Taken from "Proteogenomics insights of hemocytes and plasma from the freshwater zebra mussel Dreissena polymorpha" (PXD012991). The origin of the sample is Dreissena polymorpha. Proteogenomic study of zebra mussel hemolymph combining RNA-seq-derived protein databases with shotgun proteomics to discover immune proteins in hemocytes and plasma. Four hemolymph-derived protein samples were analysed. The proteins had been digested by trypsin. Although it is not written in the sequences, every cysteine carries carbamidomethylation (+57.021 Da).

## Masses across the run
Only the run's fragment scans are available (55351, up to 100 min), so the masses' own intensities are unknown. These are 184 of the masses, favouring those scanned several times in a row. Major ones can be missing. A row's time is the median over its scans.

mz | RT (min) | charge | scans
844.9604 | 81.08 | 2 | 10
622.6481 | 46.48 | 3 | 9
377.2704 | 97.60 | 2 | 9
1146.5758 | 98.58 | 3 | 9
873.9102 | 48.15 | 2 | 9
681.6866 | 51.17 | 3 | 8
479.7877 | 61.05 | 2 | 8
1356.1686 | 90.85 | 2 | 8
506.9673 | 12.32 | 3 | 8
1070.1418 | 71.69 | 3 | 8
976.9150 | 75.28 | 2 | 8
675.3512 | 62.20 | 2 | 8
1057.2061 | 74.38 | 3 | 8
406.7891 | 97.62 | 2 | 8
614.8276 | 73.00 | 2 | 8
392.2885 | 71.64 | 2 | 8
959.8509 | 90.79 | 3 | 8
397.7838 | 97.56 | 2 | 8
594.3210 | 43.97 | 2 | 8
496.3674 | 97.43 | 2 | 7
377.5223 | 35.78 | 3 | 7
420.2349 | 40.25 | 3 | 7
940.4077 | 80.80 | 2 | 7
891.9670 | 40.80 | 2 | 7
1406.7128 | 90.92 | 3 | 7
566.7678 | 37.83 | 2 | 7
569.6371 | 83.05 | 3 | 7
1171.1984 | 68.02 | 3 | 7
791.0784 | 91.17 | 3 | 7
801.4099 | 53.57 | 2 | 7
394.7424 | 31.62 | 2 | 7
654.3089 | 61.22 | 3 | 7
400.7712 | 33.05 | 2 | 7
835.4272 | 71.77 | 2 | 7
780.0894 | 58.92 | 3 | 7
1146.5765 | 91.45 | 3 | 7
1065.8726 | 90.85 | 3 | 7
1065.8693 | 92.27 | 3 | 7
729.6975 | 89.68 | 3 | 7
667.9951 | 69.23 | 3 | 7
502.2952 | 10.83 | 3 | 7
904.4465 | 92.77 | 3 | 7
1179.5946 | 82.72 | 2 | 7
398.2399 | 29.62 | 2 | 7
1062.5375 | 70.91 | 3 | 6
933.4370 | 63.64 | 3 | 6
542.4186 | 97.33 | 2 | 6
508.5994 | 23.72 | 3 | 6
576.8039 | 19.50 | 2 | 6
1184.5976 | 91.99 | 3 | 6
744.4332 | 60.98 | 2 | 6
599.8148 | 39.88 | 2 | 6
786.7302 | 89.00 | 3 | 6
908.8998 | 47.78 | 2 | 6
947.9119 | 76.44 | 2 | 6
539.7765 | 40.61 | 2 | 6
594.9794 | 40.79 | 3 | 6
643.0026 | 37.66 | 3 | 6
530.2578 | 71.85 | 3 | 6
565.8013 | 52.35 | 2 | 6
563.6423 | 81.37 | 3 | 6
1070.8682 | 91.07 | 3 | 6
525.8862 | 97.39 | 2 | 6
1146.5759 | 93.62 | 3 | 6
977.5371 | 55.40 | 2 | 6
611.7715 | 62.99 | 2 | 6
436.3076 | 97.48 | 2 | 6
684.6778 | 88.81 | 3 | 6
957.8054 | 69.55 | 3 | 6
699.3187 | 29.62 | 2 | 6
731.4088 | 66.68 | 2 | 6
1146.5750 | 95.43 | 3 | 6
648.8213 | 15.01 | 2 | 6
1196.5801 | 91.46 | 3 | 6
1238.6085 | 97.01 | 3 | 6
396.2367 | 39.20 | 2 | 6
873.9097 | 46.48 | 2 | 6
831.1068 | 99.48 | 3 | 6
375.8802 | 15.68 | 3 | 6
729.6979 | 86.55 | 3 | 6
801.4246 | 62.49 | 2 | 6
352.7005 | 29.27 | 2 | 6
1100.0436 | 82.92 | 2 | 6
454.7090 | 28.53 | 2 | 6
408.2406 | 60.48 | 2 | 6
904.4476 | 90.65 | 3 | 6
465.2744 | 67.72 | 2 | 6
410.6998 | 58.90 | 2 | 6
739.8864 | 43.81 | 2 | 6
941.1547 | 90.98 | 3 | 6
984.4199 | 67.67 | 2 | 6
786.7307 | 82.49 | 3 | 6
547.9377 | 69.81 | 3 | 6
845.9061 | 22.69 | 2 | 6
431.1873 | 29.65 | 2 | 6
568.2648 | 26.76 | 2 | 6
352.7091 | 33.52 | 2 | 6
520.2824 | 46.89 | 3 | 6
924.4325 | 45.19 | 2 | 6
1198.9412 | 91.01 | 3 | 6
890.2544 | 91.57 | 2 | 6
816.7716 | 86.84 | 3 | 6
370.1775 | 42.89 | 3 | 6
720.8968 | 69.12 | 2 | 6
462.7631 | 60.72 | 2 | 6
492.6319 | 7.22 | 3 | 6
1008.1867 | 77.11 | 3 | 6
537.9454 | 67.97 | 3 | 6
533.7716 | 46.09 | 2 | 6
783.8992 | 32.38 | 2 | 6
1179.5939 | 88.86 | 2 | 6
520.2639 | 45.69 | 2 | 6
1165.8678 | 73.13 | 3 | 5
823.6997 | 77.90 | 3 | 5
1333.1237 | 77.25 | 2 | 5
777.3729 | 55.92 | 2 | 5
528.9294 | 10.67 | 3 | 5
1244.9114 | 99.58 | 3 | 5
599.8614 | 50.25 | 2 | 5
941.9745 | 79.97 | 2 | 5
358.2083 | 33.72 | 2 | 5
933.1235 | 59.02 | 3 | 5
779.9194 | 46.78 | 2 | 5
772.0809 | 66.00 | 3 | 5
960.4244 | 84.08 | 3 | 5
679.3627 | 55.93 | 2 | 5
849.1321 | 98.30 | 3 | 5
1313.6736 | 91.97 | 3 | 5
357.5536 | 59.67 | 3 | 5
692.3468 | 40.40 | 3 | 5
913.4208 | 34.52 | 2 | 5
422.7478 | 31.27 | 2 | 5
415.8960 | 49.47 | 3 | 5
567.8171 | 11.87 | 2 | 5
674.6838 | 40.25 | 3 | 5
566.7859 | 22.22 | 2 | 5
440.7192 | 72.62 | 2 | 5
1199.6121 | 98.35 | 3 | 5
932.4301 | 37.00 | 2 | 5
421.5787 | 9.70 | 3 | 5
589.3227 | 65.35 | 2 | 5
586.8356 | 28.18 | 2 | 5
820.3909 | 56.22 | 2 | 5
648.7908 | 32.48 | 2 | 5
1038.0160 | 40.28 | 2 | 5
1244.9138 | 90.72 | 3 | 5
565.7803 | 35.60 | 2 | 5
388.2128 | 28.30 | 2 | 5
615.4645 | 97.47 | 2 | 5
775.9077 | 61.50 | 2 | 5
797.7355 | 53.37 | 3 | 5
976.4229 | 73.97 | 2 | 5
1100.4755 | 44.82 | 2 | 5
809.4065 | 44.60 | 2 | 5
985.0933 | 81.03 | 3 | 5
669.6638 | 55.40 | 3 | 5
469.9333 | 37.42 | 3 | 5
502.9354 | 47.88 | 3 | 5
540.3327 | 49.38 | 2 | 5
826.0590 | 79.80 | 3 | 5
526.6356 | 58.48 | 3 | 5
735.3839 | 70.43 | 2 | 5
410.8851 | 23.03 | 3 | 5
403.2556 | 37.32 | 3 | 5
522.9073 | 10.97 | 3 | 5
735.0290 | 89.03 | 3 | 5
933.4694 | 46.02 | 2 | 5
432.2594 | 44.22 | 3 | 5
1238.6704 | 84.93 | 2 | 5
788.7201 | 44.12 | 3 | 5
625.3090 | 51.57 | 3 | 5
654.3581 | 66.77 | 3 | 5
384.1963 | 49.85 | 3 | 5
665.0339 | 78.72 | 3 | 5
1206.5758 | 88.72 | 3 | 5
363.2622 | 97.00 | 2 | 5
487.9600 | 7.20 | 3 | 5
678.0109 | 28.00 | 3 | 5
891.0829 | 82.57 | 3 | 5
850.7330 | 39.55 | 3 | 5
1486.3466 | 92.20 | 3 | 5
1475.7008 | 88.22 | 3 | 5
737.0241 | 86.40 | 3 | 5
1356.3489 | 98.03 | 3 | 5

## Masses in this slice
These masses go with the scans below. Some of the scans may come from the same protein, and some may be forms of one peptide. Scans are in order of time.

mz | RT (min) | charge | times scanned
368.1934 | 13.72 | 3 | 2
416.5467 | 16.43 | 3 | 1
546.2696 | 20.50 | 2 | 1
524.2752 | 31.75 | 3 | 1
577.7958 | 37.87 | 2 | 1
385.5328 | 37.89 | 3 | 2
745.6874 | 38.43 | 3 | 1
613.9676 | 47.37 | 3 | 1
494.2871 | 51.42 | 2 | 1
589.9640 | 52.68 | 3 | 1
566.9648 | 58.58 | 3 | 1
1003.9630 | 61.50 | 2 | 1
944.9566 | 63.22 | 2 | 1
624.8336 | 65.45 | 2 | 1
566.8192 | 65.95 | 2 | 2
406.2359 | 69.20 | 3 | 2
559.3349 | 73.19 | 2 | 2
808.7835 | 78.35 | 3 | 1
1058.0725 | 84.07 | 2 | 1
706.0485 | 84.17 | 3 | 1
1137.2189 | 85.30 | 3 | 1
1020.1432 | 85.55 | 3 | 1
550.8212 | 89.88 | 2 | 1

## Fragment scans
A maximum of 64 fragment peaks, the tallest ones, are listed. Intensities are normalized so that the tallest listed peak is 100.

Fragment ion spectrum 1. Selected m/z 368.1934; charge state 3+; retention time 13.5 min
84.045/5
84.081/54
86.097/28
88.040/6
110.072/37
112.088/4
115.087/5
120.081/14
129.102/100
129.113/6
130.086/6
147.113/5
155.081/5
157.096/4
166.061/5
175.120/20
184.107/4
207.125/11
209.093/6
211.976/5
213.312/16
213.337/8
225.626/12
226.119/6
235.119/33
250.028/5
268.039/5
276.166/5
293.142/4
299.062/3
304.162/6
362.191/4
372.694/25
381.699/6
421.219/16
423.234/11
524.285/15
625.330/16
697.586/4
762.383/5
Suggested sequence: DKPHTTFTR
Match confidence: 99%
Other possibilities: none
Fragment ions: imm(K-17) 84.081, a1 88.040, imm(H) 110.072, imm(R-17) 112.088, imm(F) 120.081, imm(R) 129.113, y1 175.120, b2-18 226.119, y2 276.166, y5-18^2 304.162, precursor-18^3 362.191, y6-18^2 372.694, y6^2 381.699, y7-18^2 421.219, y3 423.234, y4 524.285, y5 625.330, y6 762.383

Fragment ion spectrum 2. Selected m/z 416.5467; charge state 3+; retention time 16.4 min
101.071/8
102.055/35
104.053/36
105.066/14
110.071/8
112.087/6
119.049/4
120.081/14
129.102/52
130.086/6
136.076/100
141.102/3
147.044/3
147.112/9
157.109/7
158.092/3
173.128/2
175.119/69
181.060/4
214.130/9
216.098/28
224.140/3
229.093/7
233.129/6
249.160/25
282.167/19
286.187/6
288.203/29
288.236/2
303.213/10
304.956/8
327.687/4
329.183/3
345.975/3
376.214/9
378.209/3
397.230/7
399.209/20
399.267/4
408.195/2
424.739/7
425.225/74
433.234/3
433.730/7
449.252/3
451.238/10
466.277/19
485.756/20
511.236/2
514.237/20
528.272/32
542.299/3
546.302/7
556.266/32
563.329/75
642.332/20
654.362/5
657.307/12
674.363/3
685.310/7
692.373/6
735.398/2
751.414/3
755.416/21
Suggested sequence: RGPNMEPYKR
Match confidence: 90%
Other possibilities: none
Fragment ions: imm(E) 102.055, imm(M) 104.053, imm(R-17) 112.087, imm(Y) 136.076, y1-18 157.109, y1-17 158.092, y1 175.119, b2 214.130, y4^2 282.167, y2-17 286.187, y2 303.213, a4 397.230, b4-17 408.195, b4 425.225, y3-17 449.252, y3 466.277, a5 528.272, y4-17 546.302, b5 556.266, y4 563.329, y5-18 674.363, b6 685.310, y5 692.373

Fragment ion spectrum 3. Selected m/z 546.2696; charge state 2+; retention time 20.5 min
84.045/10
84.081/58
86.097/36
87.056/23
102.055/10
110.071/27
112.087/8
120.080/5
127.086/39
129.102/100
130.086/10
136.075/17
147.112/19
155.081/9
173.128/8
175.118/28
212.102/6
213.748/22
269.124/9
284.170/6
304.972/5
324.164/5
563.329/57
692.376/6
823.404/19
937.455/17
Relative to scan 2, the neutral mass is about 156.09 Da lighter. Shared peaks include scan 2's y1, y4 and y5. Moved by the same mass: scan 2's b4 to 269.124 (b3 here).
Suggested sequence: GPNMEPYKR
Match confidence: 99%
Other possibilities: none
Fragment ions: imm(E-18) 84.045, imm(K-17) 84.081, imm(N) 87.056, imm(E) 102.055, imm(R-17) 112.087, a2 127.086, imm(Y) 136.075, b2 155.081, y1 175.118, b3 269.124, y4 563.329, y5 692.376, y7 937.455

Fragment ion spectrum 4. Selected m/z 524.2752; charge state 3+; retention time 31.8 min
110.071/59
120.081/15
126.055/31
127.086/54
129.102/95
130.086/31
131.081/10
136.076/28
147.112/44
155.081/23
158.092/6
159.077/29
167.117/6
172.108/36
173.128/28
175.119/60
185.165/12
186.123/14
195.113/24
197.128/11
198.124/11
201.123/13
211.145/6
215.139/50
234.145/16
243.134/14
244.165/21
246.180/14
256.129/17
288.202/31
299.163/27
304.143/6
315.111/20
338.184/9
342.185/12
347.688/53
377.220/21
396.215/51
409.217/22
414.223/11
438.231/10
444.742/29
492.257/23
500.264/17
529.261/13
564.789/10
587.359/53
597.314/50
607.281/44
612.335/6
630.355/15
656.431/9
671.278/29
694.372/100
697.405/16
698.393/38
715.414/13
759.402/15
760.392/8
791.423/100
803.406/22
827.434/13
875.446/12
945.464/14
Suggested sequence: LESLTAEHNTLQSK
Match confidence: 65%
Other possibilities: none
Fragment ions: imm(H) 110.071, y1-18 129.102, y1-17 130.086, y1 147.112, a2 215.139, y2 234.145, b2 243.134, y7^2 414.223, y10^2 564.789, y7 827.434

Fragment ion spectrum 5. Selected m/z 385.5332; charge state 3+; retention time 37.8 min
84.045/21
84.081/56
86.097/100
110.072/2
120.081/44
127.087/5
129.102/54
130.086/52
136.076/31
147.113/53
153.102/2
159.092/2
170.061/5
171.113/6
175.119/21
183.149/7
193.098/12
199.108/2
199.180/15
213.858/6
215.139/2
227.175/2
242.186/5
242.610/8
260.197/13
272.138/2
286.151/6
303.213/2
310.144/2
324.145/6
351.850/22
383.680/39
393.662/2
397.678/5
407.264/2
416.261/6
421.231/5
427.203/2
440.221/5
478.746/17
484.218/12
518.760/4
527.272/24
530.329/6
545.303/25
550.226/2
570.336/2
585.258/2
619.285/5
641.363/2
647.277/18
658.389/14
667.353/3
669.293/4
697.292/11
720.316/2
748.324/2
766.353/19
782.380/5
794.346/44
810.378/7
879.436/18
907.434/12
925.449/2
Suggested sequence: TPDRDYFLK
Match confidence: 99%
Other possibilities: none
Fragment ions: imm(K-17) 84.081, imm(L/I) 86.097, imm(F) 120.081, y1-18 129.102, y1-17 130.086, imm(Y) 136.076, y1 147.113, a2 171.113, b2 199.108, y2-18 242.186, y2 260.197, y8^3 351.850, y3 407.264, y6^2 421.231, y7^2 478.746, PDRD internal 484.218, y8-17^2 518.760, y8^2 527.272, DRDY internal 550.226, y4 570.336, b5 585.258, PDRDY internal 647.277, y5-18 667.353, b6 748.324, PDRDYF internal 794.346

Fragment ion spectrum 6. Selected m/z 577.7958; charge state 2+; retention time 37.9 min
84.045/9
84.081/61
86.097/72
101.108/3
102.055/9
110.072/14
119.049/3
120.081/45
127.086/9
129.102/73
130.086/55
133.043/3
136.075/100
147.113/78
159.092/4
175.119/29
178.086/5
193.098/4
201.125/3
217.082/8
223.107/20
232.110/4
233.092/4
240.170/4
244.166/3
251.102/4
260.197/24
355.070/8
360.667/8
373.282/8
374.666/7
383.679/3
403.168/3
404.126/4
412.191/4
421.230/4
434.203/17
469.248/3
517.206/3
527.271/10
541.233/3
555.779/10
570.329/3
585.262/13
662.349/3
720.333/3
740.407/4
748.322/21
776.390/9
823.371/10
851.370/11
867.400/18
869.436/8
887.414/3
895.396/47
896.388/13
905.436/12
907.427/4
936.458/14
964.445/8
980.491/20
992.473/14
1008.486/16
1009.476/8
Same neutral mass as scan 5, in a different charge state and at about the same time. Shared peaks include that scan's b5, b6, y1, y2, y4, y6^2 and y8^2.
Suggested sequence: TPDRDYFLK
Match confidence: 95%
Other possibilities: none
Fragment ions: imm(K-17) 84.081, imm(L/I) 86.097, imm(K) 101.108, imm(F) 120.081, y1-18 129.102, y1-17 130.086, imm(Y) 136.075, y1 147.113, y2 260.197, b6^2 374.666, y6^2 421.230, y8^2 527.271, y4 570.329, b5 585.262, a6 720.333, b6 748.322, a7 867.400, b7 895.396, b8 1008.486
Likely co-fragmented peptide: YSENCELLK, charge 2, m/z 578.27; its peaks: b2 251.102, y3 373.282, y5 662.349, y7 905.436, y8 992.473

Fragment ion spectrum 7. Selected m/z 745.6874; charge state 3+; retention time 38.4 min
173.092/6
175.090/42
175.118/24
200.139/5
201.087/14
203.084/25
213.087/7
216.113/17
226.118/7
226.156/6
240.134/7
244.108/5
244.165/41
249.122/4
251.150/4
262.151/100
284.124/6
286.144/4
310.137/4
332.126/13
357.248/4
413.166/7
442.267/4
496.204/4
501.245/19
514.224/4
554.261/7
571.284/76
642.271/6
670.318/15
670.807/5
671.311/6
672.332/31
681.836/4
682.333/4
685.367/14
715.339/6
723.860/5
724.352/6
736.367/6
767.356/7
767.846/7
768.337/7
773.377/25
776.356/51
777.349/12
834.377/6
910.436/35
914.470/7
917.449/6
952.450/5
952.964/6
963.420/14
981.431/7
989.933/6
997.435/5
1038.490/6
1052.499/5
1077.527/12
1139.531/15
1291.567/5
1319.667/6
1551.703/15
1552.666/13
Suggested sequence: MAEAGNENVNKYYEQHLPK
Match confidence: 90%
Other possibilities: none
Fragment ions: a2 175.090, b2 203.084, y2-18 226.156, y2 244.165, b3 332.126, y3 357.248, y7 914.470, y16^2 952.450, y18^2 1052.499, y8 1077.527, y10 1319.667
Likely co-fragmented peptide: GWKEALPDAETQHTTPPDSR, charge 3, m/z 746.03; its peaks: y1 175.118, b2 244.108, y2 262.151, b4 501.245, y5 571.284, y6 672.332, b6 685.367, y7 773.377, y8 910.436, y9 1038.490, y10 1139.531, y14 1551.703

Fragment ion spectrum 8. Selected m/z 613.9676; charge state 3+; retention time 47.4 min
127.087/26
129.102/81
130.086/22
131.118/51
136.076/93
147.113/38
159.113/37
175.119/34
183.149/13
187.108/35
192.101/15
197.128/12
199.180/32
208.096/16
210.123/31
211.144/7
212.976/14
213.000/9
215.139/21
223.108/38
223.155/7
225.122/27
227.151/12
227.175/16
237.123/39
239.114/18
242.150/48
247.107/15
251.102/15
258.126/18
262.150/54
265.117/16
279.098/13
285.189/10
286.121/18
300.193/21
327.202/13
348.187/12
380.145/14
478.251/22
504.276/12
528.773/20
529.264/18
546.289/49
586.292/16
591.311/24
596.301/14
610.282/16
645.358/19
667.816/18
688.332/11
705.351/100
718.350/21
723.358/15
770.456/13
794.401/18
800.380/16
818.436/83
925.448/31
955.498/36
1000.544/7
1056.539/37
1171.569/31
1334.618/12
Suggested sequence: IQYTYDTHINSLESR
Match confidence: 99%
Other possibilities: none
Fragment ions: imm(Y) 136.076, y1 175.119, b2-17 225.122, YT-28 internal 237.123, TH internal 239.114, b2 242.150, YT-18 internal 247.107, YD-28 internal 251.102, y2 262.150, YT internal 265.117, YD internal 279.098, TYD internal 380.145, y8^2 478.251, y4 504.276, y9^2 528.773, y10^2 586.292, y5 591.311, y11^2 667.816, y6-17 688.332, y6 705.351, y12^2 718.350, y7 818.436, y8 955.498, y9 1056.539, y10 1171.569, y11 1334.618

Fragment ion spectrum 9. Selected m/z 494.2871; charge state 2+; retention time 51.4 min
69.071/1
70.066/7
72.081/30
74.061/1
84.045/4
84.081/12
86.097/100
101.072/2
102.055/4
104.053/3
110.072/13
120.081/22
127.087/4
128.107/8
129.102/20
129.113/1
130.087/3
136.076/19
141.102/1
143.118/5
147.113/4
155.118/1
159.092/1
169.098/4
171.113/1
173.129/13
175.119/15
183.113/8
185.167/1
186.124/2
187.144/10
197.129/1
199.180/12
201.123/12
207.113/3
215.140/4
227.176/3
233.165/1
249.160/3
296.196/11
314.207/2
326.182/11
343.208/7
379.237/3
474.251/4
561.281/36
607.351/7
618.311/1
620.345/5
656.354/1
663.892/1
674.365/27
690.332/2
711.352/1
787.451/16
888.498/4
Suggested sequence: VTIISMPAR
Match confidence: 99%
Other possibilities: none
Fragment ions: imm(P) 70.066, imm(V) 72.081, imm(T) 74.061, imm(L/I) 86.097, imm(M) 104.053, imm(R) 129.113, PA-28 internal 141.102, PA internal 169.098, a2 173.129, y1 175.119, b2-18 183.113, TI-28 internal 187.144, TI-18 internal 197.129, II-28 internal 199.180, b2 201.123, TI internal 215.140, II internal 227.176, b3-18 296.196, b3 314.207, y3-17 326.182, y3 343.208, y4 474.251, y5 561.281, y6-18 656.354, y6 674.365, y7 787.451, y8 888.498

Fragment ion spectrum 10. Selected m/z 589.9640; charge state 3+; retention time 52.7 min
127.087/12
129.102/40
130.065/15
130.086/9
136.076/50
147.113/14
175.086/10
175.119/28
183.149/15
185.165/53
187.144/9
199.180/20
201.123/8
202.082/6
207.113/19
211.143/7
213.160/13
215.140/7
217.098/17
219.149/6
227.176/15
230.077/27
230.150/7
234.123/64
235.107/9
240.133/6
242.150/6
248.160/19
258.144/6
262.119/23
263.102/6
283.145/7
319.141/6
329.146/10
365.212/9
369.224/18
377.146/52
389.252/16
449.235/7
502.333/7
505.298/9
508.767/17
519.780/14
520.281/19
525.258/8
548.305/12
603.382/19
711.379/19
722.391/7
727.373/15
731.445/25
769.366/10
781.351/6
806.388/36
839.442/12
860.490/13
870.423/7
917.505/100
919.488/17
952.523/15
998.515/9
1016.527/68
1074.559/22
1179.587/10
Suggested sequence: IVNDFYPLGEDEKTK
Match confidence: 99%
Other possibilities: none
Fragment ions: y1-18 129.102, y1-17 130.086, imm(Y) 136.076, y1 147.113, a2 185.165, b2 213.160, y2-18 230.150, y2 248.160, VND internal 329.146, NDF internal 377.146, y4 505.298, y9^2 508.767, y13-18^2 769.366, y7 806.388, y9-18 998.515, y9 1016.527, y10 1179.587

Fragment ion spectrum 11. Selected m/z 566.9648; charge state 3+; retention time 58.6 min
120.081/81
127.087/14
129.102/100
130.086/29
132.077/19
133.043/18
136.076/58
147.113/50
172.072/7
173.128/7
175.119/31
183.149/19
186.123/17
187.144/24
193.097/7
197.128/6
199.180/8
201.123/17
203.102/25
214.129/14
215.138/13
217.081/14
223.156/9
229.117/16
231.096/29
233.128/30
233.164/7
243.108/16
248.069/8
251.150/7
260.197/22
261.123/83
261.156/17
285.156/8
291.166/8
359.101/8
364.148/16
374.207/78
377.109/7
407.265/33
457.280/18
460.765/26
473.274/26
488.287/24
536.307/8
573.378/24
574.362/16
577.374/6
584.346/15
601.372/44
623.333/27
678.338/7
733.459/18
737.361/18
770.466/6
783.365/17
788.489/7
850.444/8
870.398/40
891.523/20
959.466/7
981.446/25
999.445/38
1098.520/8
Suggested sequence: KVPYIVESCSEFLK
Match confidence: 99%
Other possibilities: none
Fragment ions: imm(F) 120.081, y1-18 129.102, y1-17 130.086, imm(C(cam)) 133.043, imm(Y) 136.076, y1 147.113, y2 260.197, ESC-18 internal 359.101, SEF internal 364.148, PYI internal 374.207, ESC internal 377.109, y3 407.265, VPYI internal 473.274, b4 488.287, y4 536.307, a5 573.378, b5-17 584.346, b5 601.372, y5 623.333, y6 783.365, y7 870.398, y8 999.445, y9 1098.520

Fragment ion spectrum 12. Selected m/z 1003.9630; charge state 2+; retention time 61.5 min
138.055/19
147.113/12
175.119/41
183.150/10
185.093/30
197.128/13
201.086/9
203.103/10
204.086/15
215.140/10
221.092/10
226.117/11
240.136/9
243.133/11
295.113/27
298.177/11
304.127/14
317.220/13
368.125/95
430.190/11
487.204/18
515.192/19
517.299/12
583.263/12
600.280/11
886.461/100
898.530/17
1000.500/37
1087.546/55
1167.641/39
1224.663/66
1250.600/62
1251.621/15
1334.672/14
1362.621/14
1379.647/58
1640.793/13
Suggested sequence: GYM(ox)FIEYSNPNSAAEAVK
Match confidence: 99%
Other possibilities: none
Fragment ions: y1 147.113, AE internal 201.086, IE-28 internal 215.140, b2 221.092, IE internal 243.133, M(ox)F internal 295.113, b3-64 304.127, y3 317.220, b3 368.125, a4 487.204, b4 515.192, y5 517.299, y9 886.461, y10 1000.500, y11 1087.546, y12 1250.600, y13-17 1362.621, y13 1379.647

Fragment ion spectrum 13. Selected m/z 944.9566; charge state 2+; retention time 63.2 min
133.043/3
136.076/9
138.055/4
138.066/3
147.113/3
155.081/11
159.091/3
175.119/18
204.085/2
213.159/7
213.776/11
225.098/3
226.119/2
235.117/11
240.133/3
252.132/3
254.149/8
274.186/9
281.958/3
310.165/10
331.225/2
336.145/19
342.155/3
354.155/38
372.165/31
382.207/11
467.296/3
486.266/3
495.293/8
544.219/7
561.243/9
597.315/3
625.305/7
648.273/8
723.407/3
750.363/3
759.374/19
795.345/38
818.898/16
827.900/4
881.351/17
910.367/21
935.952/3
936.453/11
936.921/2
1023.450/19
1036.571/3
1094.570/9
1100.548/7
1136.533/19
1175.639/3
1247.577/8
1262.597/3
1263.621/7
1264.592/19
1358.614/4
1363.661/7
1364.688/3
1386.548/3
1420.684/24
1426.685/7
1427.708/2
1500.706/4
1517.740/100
Suggested sequence: FSHPGVQLIDFSPCER
Match confidence: 99%
Other possibilities: none
Fragment ions: imm(C(cam)) 133.043, PG internal 155.081, y1 175.119, SH internal 225.098, HP internal 235.117, PGV internal 254.149, b3-18 354.155, b3 372.165, PGVQ internal 382.207, PGVQL internal 495.293, y4-17 544.219, y4 561.243, a6 597.315, b6 625.305, y5 648.273, y13-18^2 750.363, y13^2 759.374, y6 795.345, y14-18^2 818.898, y14^2 827.900, y7 910.367, precursor-18^2 935.952, y8 1023.450, b10 1094.570, y9 1136.533, y10-17 1247.577, y10 1264.592, y11 1363.661, y12 1420.684, y13-17 1500.706, y13 1517.740

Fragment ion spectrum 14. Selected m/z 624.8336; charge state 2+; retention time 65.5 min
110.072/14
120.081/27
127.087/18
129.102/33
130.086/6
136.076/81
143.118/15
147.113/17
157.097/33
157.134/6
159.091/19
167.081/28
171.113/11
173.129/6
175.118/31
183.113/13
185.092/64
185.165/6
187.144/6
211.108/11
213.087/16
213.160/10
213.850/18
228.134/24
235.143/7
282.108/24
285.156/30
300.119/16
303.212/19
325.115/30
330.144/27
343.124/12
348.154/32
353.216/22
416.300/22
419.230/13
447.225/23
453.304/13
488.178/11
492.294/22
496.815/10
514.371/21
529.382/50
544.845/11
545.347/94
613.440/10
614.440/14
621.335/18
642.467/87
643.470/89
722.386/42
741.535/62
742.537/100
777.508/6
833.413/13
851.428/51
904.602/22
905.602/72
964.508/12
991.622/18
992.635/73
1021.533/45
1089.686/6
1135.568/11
Suggested sequence: LNGLETEGLFR
Match confidence: 99%
Other possibilities: none
Fragment ions: imm(F) 120.081, y1 175.118, b2-17 211.108, b2 228.134, b3 285.156, y4 492.294, y5 621.335, y6 722.386, y7-18 833.413, y7 851.428, y8 964.508, y9 1021.533, y10 1135.568

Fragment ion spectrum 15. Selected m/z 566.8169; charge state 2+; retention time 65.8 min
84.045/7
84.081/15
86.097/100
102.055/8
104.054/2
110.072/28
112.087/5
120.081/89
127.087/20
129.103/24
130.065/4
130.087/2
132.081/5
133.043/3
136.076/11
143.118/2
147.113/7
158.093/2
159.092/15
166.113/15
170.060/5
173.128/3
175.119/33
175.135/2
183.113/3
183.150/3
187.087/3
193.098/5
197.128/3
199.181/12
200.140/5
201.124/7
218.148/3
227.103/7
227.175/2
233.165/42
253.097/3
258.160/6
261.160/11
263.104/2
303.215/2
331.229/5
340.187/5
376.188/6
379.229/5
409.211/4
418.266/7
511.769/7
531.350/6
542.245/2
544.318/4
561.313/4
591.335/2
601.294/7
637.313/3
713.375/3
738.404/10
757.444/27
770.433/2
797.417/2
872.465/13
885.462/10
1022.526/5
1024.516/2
Suggested sequence: FLDPELSLAK
Match confidence: 99%
Other possibilities: none
Fragment ions: imm(E-18) 84.045, imm(K-17) 84.081, imm(L/I) 86.097, imm(E) 102.055, imm(F) 120.081, y1-18 129.103, y1-17 130.087, y1 147.113, y2-18 200.140, y2-17 201.124, y2 218.148, PE internal 227.103, a2 233.165, b2 261.160, y3 331.229, PEL internal 340.187, b3 376.188, y7^2 379.229, y4 418.266, y5 531.350, y7 757.444, y8 872.465

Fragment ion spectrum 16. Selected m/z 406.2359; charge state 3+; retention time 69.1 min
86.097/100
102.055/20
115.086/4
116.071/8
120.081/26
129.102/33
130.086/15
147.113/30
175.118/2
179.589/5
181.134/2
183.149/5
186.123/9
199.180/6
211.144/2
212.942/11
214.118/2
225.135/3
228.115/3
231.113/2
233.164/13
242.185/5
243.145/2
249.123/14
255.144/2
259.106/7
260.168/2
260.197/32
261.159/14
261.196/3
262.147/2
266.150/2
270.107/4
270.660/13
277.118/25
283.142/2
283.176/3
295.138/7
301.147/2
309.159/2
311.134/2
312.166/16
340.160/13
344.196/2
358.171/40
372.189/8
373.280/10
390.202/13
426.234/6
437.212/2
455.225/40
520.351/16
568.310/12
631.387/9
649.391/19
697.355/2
Suggested sequence: GKGDPLEFLLK
Match confidence: 99%
Other possibilities: none
Fragment ions: imm(L/I) 86.097, imm(E) 102.055, imm(F) 120.081, y1-18 129.102, y1-17 130.086, y1 147.113, b4^2 179.589, PL-28 internal 183.149, b2 186.123, PL internal 211.144, b3-18 225.135, b5^2 228.115, FL-28 internal 233.164, y2-18 242.185, b3 243.145, EF-28 internal 249.123, EF-18 internal 259.106, y2 260.197, FL internal 261.159, GDP internal 270.107, EF internal 277.118, b4-18 340.160, b4 358.171, LEF-18 internal 372.189, y3 373.280, LEF internal 390.202, b5-18 437.212, b5 455.225, y4 520.351, b6 568.310, y5-18 631.387, y5 649.391, b7 697.355

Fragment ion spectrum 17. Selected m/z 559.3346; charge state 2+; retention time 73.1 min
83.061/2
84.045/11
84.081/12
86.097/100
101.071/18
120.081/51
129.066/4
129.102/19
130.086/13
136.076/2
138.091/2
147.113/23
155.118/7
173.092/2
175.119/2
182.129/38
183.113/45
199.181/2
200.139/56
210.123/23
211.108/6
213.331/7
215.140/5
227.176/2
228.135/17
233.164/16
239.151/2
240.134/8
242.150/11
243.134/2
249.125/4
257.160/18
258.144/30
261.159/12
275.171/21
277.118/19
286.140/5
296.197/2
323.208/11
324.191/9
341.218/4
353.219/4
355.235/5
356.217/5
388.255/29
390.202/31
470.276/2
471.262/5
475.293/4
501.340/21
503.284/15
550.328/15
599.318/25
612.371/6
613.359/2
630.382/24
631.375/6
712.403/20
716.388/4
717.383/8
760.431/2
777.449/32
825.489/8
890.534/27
Suggested sequence: QVLFEILQK
Match confidence: 99%
Other possibilities: none
Fragment ions: imm(E-18) 84.045, imm(K-17) 84.081, imm(L/I) 86.097, a1 101.071, imm(F) 120.081, y1-18 129.102, y1-17 130.086, y1 147.113, IL-28 internal 199.181, a2 200.139, b2-18 210.123, b2-17 211.108, EI-28 internal 215.140, IL internal 227.176, b2 228.135, LF-28 internal 233.164, LQ internal 242.150, EI internal 243.134, FE-28 internal 249.125, y2-18 257.160, y2-17 258.144, LF internal 261.159, y2 275.171, FE internal 277.118, b3-18 323.208, b3-17 324.191, b3 341.218, ILQ internal 355.235, EIL internal 356.217, y3 388.255, LFE internal 390.202, b4-18 470.276, b4-17 471.262, y4 501.340, LFEI internal 503.284, precursor-18^2 550.328, b5-18 599.318, y5-18 612.371, y5-17 613.359, y5 630.382, b6-18 712.403, y6-17 760.431, y6 777.449, b7-18 825.489, y7 890.534

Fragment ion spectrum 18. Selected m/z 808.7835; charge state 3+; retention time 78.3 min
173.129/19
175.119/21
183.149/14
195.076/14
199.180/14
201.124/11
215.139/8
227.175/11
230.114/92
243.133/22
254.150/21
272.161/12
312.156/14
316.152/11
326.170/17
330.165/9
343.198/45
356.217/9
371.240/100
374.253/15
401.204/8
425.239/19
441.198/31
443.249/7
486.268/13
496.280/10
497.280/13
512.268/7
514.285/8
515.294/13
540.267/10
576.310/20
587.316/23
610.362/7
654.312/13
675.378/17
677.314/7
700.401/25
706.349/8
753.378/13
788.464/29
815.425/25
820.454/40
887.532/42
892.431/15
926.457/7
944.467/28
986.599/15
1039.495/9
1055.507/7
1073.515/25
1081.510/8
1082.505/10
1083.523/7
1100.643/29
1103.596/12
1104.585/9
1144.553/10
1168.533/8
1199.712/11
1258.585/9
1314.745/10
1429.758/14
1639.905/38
Suggested sequence: TQLIESIPLDDVNVVLVSDKAR
Match confidence: 99%
Other possibilities: none
Fragment ions: y1 175.119, b2 230.114, IES-18 internal 312.156, b3-17 326.170, IES internal 330.165, b3 343.198, LIE internal 356.217, y3 374.253, PLDD internal 441.198, LIES internal 443.249, PLDDV internal 540.267, y5 576.310, PLDDVN internal 654.312, y6 675.378, y7 788.464, y15^2 820.454, y8 887.532, y9 986.599, y10 1100.643, y11 1199.712, y12 1314.745, y13 1429.758, y15 1639.905

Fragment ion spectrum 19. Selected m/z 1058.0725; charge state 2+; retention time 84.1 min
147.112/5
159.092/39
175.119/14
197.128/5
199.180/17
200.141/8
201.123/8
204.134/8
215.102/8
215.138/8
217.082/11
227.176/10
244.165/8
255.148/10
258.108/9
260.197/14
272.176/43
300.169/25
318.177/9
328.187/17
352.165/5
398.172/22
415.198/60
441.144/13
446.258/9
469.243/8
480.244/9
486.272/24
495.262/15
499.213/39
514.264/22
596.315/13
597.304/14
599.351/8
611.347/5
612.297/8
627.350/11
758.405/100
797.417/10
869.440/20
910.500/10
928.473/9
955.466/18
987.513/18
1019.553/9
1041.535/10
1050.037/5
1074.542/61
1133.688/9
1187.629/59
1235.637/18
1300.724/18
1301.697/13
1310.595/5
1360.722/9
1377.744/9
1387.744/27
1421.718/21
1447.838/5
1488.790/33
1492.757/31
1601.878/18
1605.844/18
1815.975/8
Suggested sequence: WIDVLTSIISTQPSQADIK
Match confidence: 99%
Other possibilities: none
Fragment ions: y1 147.112, imm(W) 159.092, LT-18 internal 197.128, II-28 internal 199.180, SI internal 201.123, DV internal 215.102, LT internal 215.138, II internal 227.176, y2 260.197, a2 272.176, b2 300.169, IDV internal 328.187, b3 415.198, y4 446.258, a4 486.272, PSQAD internal 499.213, b4 514.264, PSQADI internal 612.297, b5 627.350, y7 758.405, b7-18 797.417, y8-17 869.440, b8-18 910.500, y9 987.513, y10 1074.542, y11 1187.629, y12 1300.724, y13 1387.744, y14 1488.790, y15 1601.878, y17 1815.975

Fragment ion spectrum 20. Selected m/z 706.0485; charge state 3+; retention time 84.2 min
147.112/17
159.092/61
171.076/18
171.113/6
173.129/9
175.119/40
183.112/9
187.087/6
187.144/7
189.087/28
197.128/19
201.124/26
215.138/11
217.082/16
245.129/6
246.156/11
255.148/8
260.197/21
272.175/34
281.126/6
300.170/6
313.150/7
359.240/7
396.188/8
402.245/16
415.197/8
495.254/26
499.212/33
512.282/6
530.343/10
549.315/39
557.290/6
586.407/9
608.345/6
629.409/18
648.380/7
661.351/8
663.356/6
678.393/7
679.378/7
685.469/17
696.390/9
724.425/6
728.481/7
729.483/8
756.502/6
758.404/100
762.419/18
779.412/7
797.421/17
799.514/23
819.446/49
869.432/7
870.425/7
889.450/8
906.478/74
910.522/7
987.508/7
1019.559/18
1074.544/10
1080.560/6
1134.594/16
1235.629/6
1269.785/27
Suggested sequence: WIDVLTSIISTQPSQADIK at M+1
Match confidence: 90%
Other possibilities: none
Fragment ions: y1 147.112, imm(W) 159.092, y2 260.197, a2 272.175, b2 300.170, QPS internal 313.150, b3 415.197, PSQAD internal 499.212, y5-17 557.290, y6 661.351, y7 758.404, b7-18 797.421, y8-17 869.432, y9 987.508, y10 1074.544

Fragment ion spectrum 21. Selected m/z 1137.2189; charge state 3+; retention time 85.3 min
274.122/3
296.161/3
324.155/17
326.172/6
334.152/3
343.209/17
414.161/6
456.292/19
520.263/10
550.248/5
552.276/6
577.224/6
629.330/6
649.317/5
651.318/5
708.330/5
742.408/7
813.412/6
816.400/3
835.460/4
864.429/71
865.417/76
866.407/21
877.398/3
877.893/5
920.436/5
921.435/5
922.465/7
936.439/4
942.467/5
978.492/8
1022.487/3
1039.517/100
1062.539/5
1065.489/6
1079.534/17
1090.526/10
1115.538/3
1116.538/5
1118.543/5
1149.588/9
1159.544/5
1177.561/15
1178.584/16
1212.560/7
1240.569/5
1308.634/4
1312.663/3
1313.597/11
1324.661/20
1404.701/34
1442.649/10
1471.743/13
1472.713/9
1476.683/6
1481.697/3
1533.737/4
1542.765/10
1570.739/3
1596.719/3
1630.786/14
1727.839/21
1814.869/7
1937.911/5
Suggested sequence: IDGIRDFSWSPSDNYLAFWVPEQNDIPAR at M+1
Match confidence: 90%
Other possibilities: none
Fragment ions: VPE internal 326.172, y3 343.209, PSDN internal 414.161, y4 456.292, y9^2 520.263, PSDNY internal 577.224, y7 813.412, b15^2 877.398, b15^2+i 877.893, y8 942.467, y9-17 1022.487, y9 1039.517, a9 1062.539, b9 1090.526, y19^2 1116.538, b10-18 1159.544, b10 1177.561, y11 1324.661, y12 1471.743, b13 1476.683, b26^2 1533.737, y13 1542.765, b17 1937.911

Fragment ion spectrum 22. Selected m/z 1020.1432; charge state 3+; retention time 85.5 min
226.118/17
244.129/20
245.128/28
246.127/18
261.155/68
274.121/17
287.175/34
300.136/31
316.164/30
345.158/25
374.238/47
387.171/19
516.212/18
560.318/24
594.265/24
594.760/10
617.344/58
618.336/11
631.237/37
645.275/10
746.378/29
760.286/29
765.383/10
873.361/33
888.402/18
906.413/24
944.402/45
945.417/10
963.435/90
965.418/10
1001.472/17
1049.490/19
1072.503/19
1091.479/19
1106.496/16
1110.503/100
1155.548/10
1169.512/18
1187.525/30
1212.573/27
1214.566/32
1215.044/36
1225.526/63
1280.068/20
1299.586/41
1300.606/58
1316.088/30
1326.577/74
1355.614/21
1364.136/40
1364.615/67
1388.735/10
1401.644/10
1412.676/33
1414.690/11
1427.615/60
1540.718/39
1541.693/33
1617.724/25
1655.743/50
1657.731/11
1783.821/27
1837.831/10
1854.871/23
Suggested sequence: LAFPAMSEDELAKDLTTDFGCEGWLNK
Match confidence: 99%
Other possibilities: none
Fragment ions: y2-17 244.129, FP internal 245.128, y2 261.155, PAM internal 300.136, AFP internal 316.164, y3 374.238, PAMS internal 387.171, PAMSE internal 516.212, y4 560.318, y5 617.344, PAMSED internal 631.237, y6 746.378, y7-18 888.402, y7 906.413, b9-18 944.402, y8-18 945.417, y8 963.435, b10 1091.479, y19^2 1106.496, y9 1110.503, y21^2 1214.566, y10 1225.526, y22^2 1280.068, y11 1326.577, y24-17^2 1355.614, y24^2 1364.136, y12 1427.615, y13 1540.718, y14 1655.743, y15 1783.821, y16-17 1837.831, y16 1854.871

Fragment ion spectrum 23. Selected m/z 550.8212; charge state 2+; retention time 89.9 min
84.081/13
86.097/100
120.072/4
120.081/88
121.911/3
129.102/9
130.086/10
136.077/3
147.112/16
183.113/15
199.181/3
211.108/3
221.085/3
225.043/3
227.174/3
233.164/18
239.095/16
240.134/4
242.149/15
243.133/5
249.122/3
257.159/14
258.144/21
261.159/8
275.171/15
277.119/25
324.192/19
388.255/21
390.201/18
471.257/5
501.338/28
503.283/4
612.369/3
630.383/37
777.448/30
Relative to scan 17, this peptide measures about 17.03 Da lighter. The peaks in common include scan 17's y1, y2, y3, y4, y5 and y6. Moved by the same mass: scan 17's b2 to 211.108, b3 to 324.192.
Suggested sequence: (pyro)-QVLFEILQK
Match confidence: 99%
Other possibilities: none
Fragment ions: imm(K-17) 84.081, imm(L/I) 86.097, imm(F) 120.081, y1-18 129.102, y1-17 130.086, y1 147.112, a2 183.113, IL-28 internal 199.181, b2 211.108, IL internal 227.174, LF-28 internal 233.164, LQ internal 242.149, EI internal 243.133, FE-28 internal 249.122, y2-18 257.159, y2-17 258.144, LF internal 261.159, y2 275.171, FE internal 277.119, b3 324.192, y3 388.255, LFE internal 390.201, b4 471.257, y4 501.338, LFEI internal 503.283, y5-18 612.369, y5 630.383, y6 777.448

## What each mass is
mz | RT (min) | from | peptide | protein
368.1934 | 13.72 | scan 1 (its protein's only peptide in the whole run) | DKPHTTFTR | J domain-containing protein (A0A9D4BDF2) (rests on one peptide)
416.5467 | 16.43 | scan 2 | RGPNMEPYKR | Uncharacterized protein (A0A9D4LRI0)
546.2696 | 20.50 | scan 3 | GPNMEPYKR | Uncharacterized protein (A0A9D4LRI0)
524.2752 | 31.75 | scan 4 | LESLTAEHNTLQSK (uncertain) | Rho GTPase activating protein (A0A9D4RJ70), if the peptide is right
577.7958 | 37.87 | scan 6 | TPDRDYFLK | Uncharacterized protein (A0A9D4LRI0)
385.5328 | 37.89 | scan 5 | TPDRDYFLK | Uncharacterized protein (A0A9D4LRI0)
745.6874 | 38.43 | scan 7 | MAEAGNENVNKYYEQHLPK | Uncharacterized protein (A0A9D4LRI0)
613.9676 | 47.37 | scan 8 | IQYTYDTHINSLESR | Rho GTPase activating protein (A0A9D4RJ70)
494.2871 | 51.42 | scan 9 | VTIISMPAR | Eukaryotic translation initiation factor 3 subunit B (A0A9D4M701)
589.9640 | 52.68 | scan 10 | IVNDFYPLGEDEKTK | Eukaryotic translation initiation factor 3 subunit B (A0A9D4M701)
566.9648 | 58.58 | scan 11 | KVPYIVESCSEFLK | Rho GTPase activating protein (A0A9D4RJ70)
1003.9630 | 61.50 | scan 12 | GYM(ox)FIEYSNPNSAAEAVK | Eukaryotic translation initiation factor 3 subunit B (A0A9D4M701)
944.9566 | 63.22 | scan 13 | FSHPGVQLIDFSPCER | Eukaryotic translation initiation factor 3 subunit B (A0A9D4M701)
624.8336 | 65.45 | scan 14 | LNGLETEGLFR | Rho GTPase activating protein (A0A9D4RJ70)
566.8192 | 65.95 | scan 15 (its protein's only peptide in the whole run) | FLDPELSLAK | Uncharacterized protein (A0A9D4IEK4) (rests on one peptide)
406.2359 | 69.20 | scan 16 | GKGDPLEFLLK | Uncharacterized protein (A0A9D4LRI0)
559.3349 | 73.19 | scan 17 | QVLFEILQK | Uncharacterized protein (A0A9D4LRI0)
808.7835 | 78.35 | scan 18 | TQLIESIPLDDVNVVLVSDKAR | Uncharacterized protein (A0A9D4LRI0)
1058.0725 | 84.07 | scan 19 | WIDVLTSIISTQPSQADIK | Uncharacterized protein (A0A9D4LRI0)
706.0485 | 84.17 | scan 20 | WIDVLTSIISTQPSQADIK at M+1 | Uncharacterized protein (A0A9D4LRI0)
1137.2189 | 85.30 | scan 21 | IDGIRDFSWSPSDNYLAFWVPEQNDIPAR at M+1 | Eukaryotic translation initiation factor 3 subunit B (A0A9D4M701)
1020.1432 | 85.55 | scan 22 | LAFPAMSEDELAKDLTTDFGCEGWLNK | Uncharacterized protein (A0A9D4LRI0)
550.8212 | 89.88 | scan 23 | (pyro)-QVLFEILQK | Uncharacterized protein (A0A9D4LRI0)

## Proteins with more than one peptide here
- Scans 2, 3, 5, 6, 7, 16, 17, 18, 19, 20, 22 and 23: 9 peptides of Uncharacterized protein (DPMN_026635, A0A9D4LRI0). These scans cover residues 7-15, 75-93, 168-189, 235-271, 314-333 and 343-361 of its 371 residues.
- Scans 8, 11 and 14: 3 peptides of Rho GTPase activating protein (DPMN_032732, A0A9D4RJ70). These scans cover residues 210-234 and 618-632 of its 681 residues. Scan 4 may belong here too.
- Scans 9, 10, 12, 13 and 21: 5 peptides of Eukaryotic translation initiation factor 3 subunit B (DPMN_035275, A0A9D4M701). These scans cover residues 98-130, 258-273 and 353-390 of its 713 residues.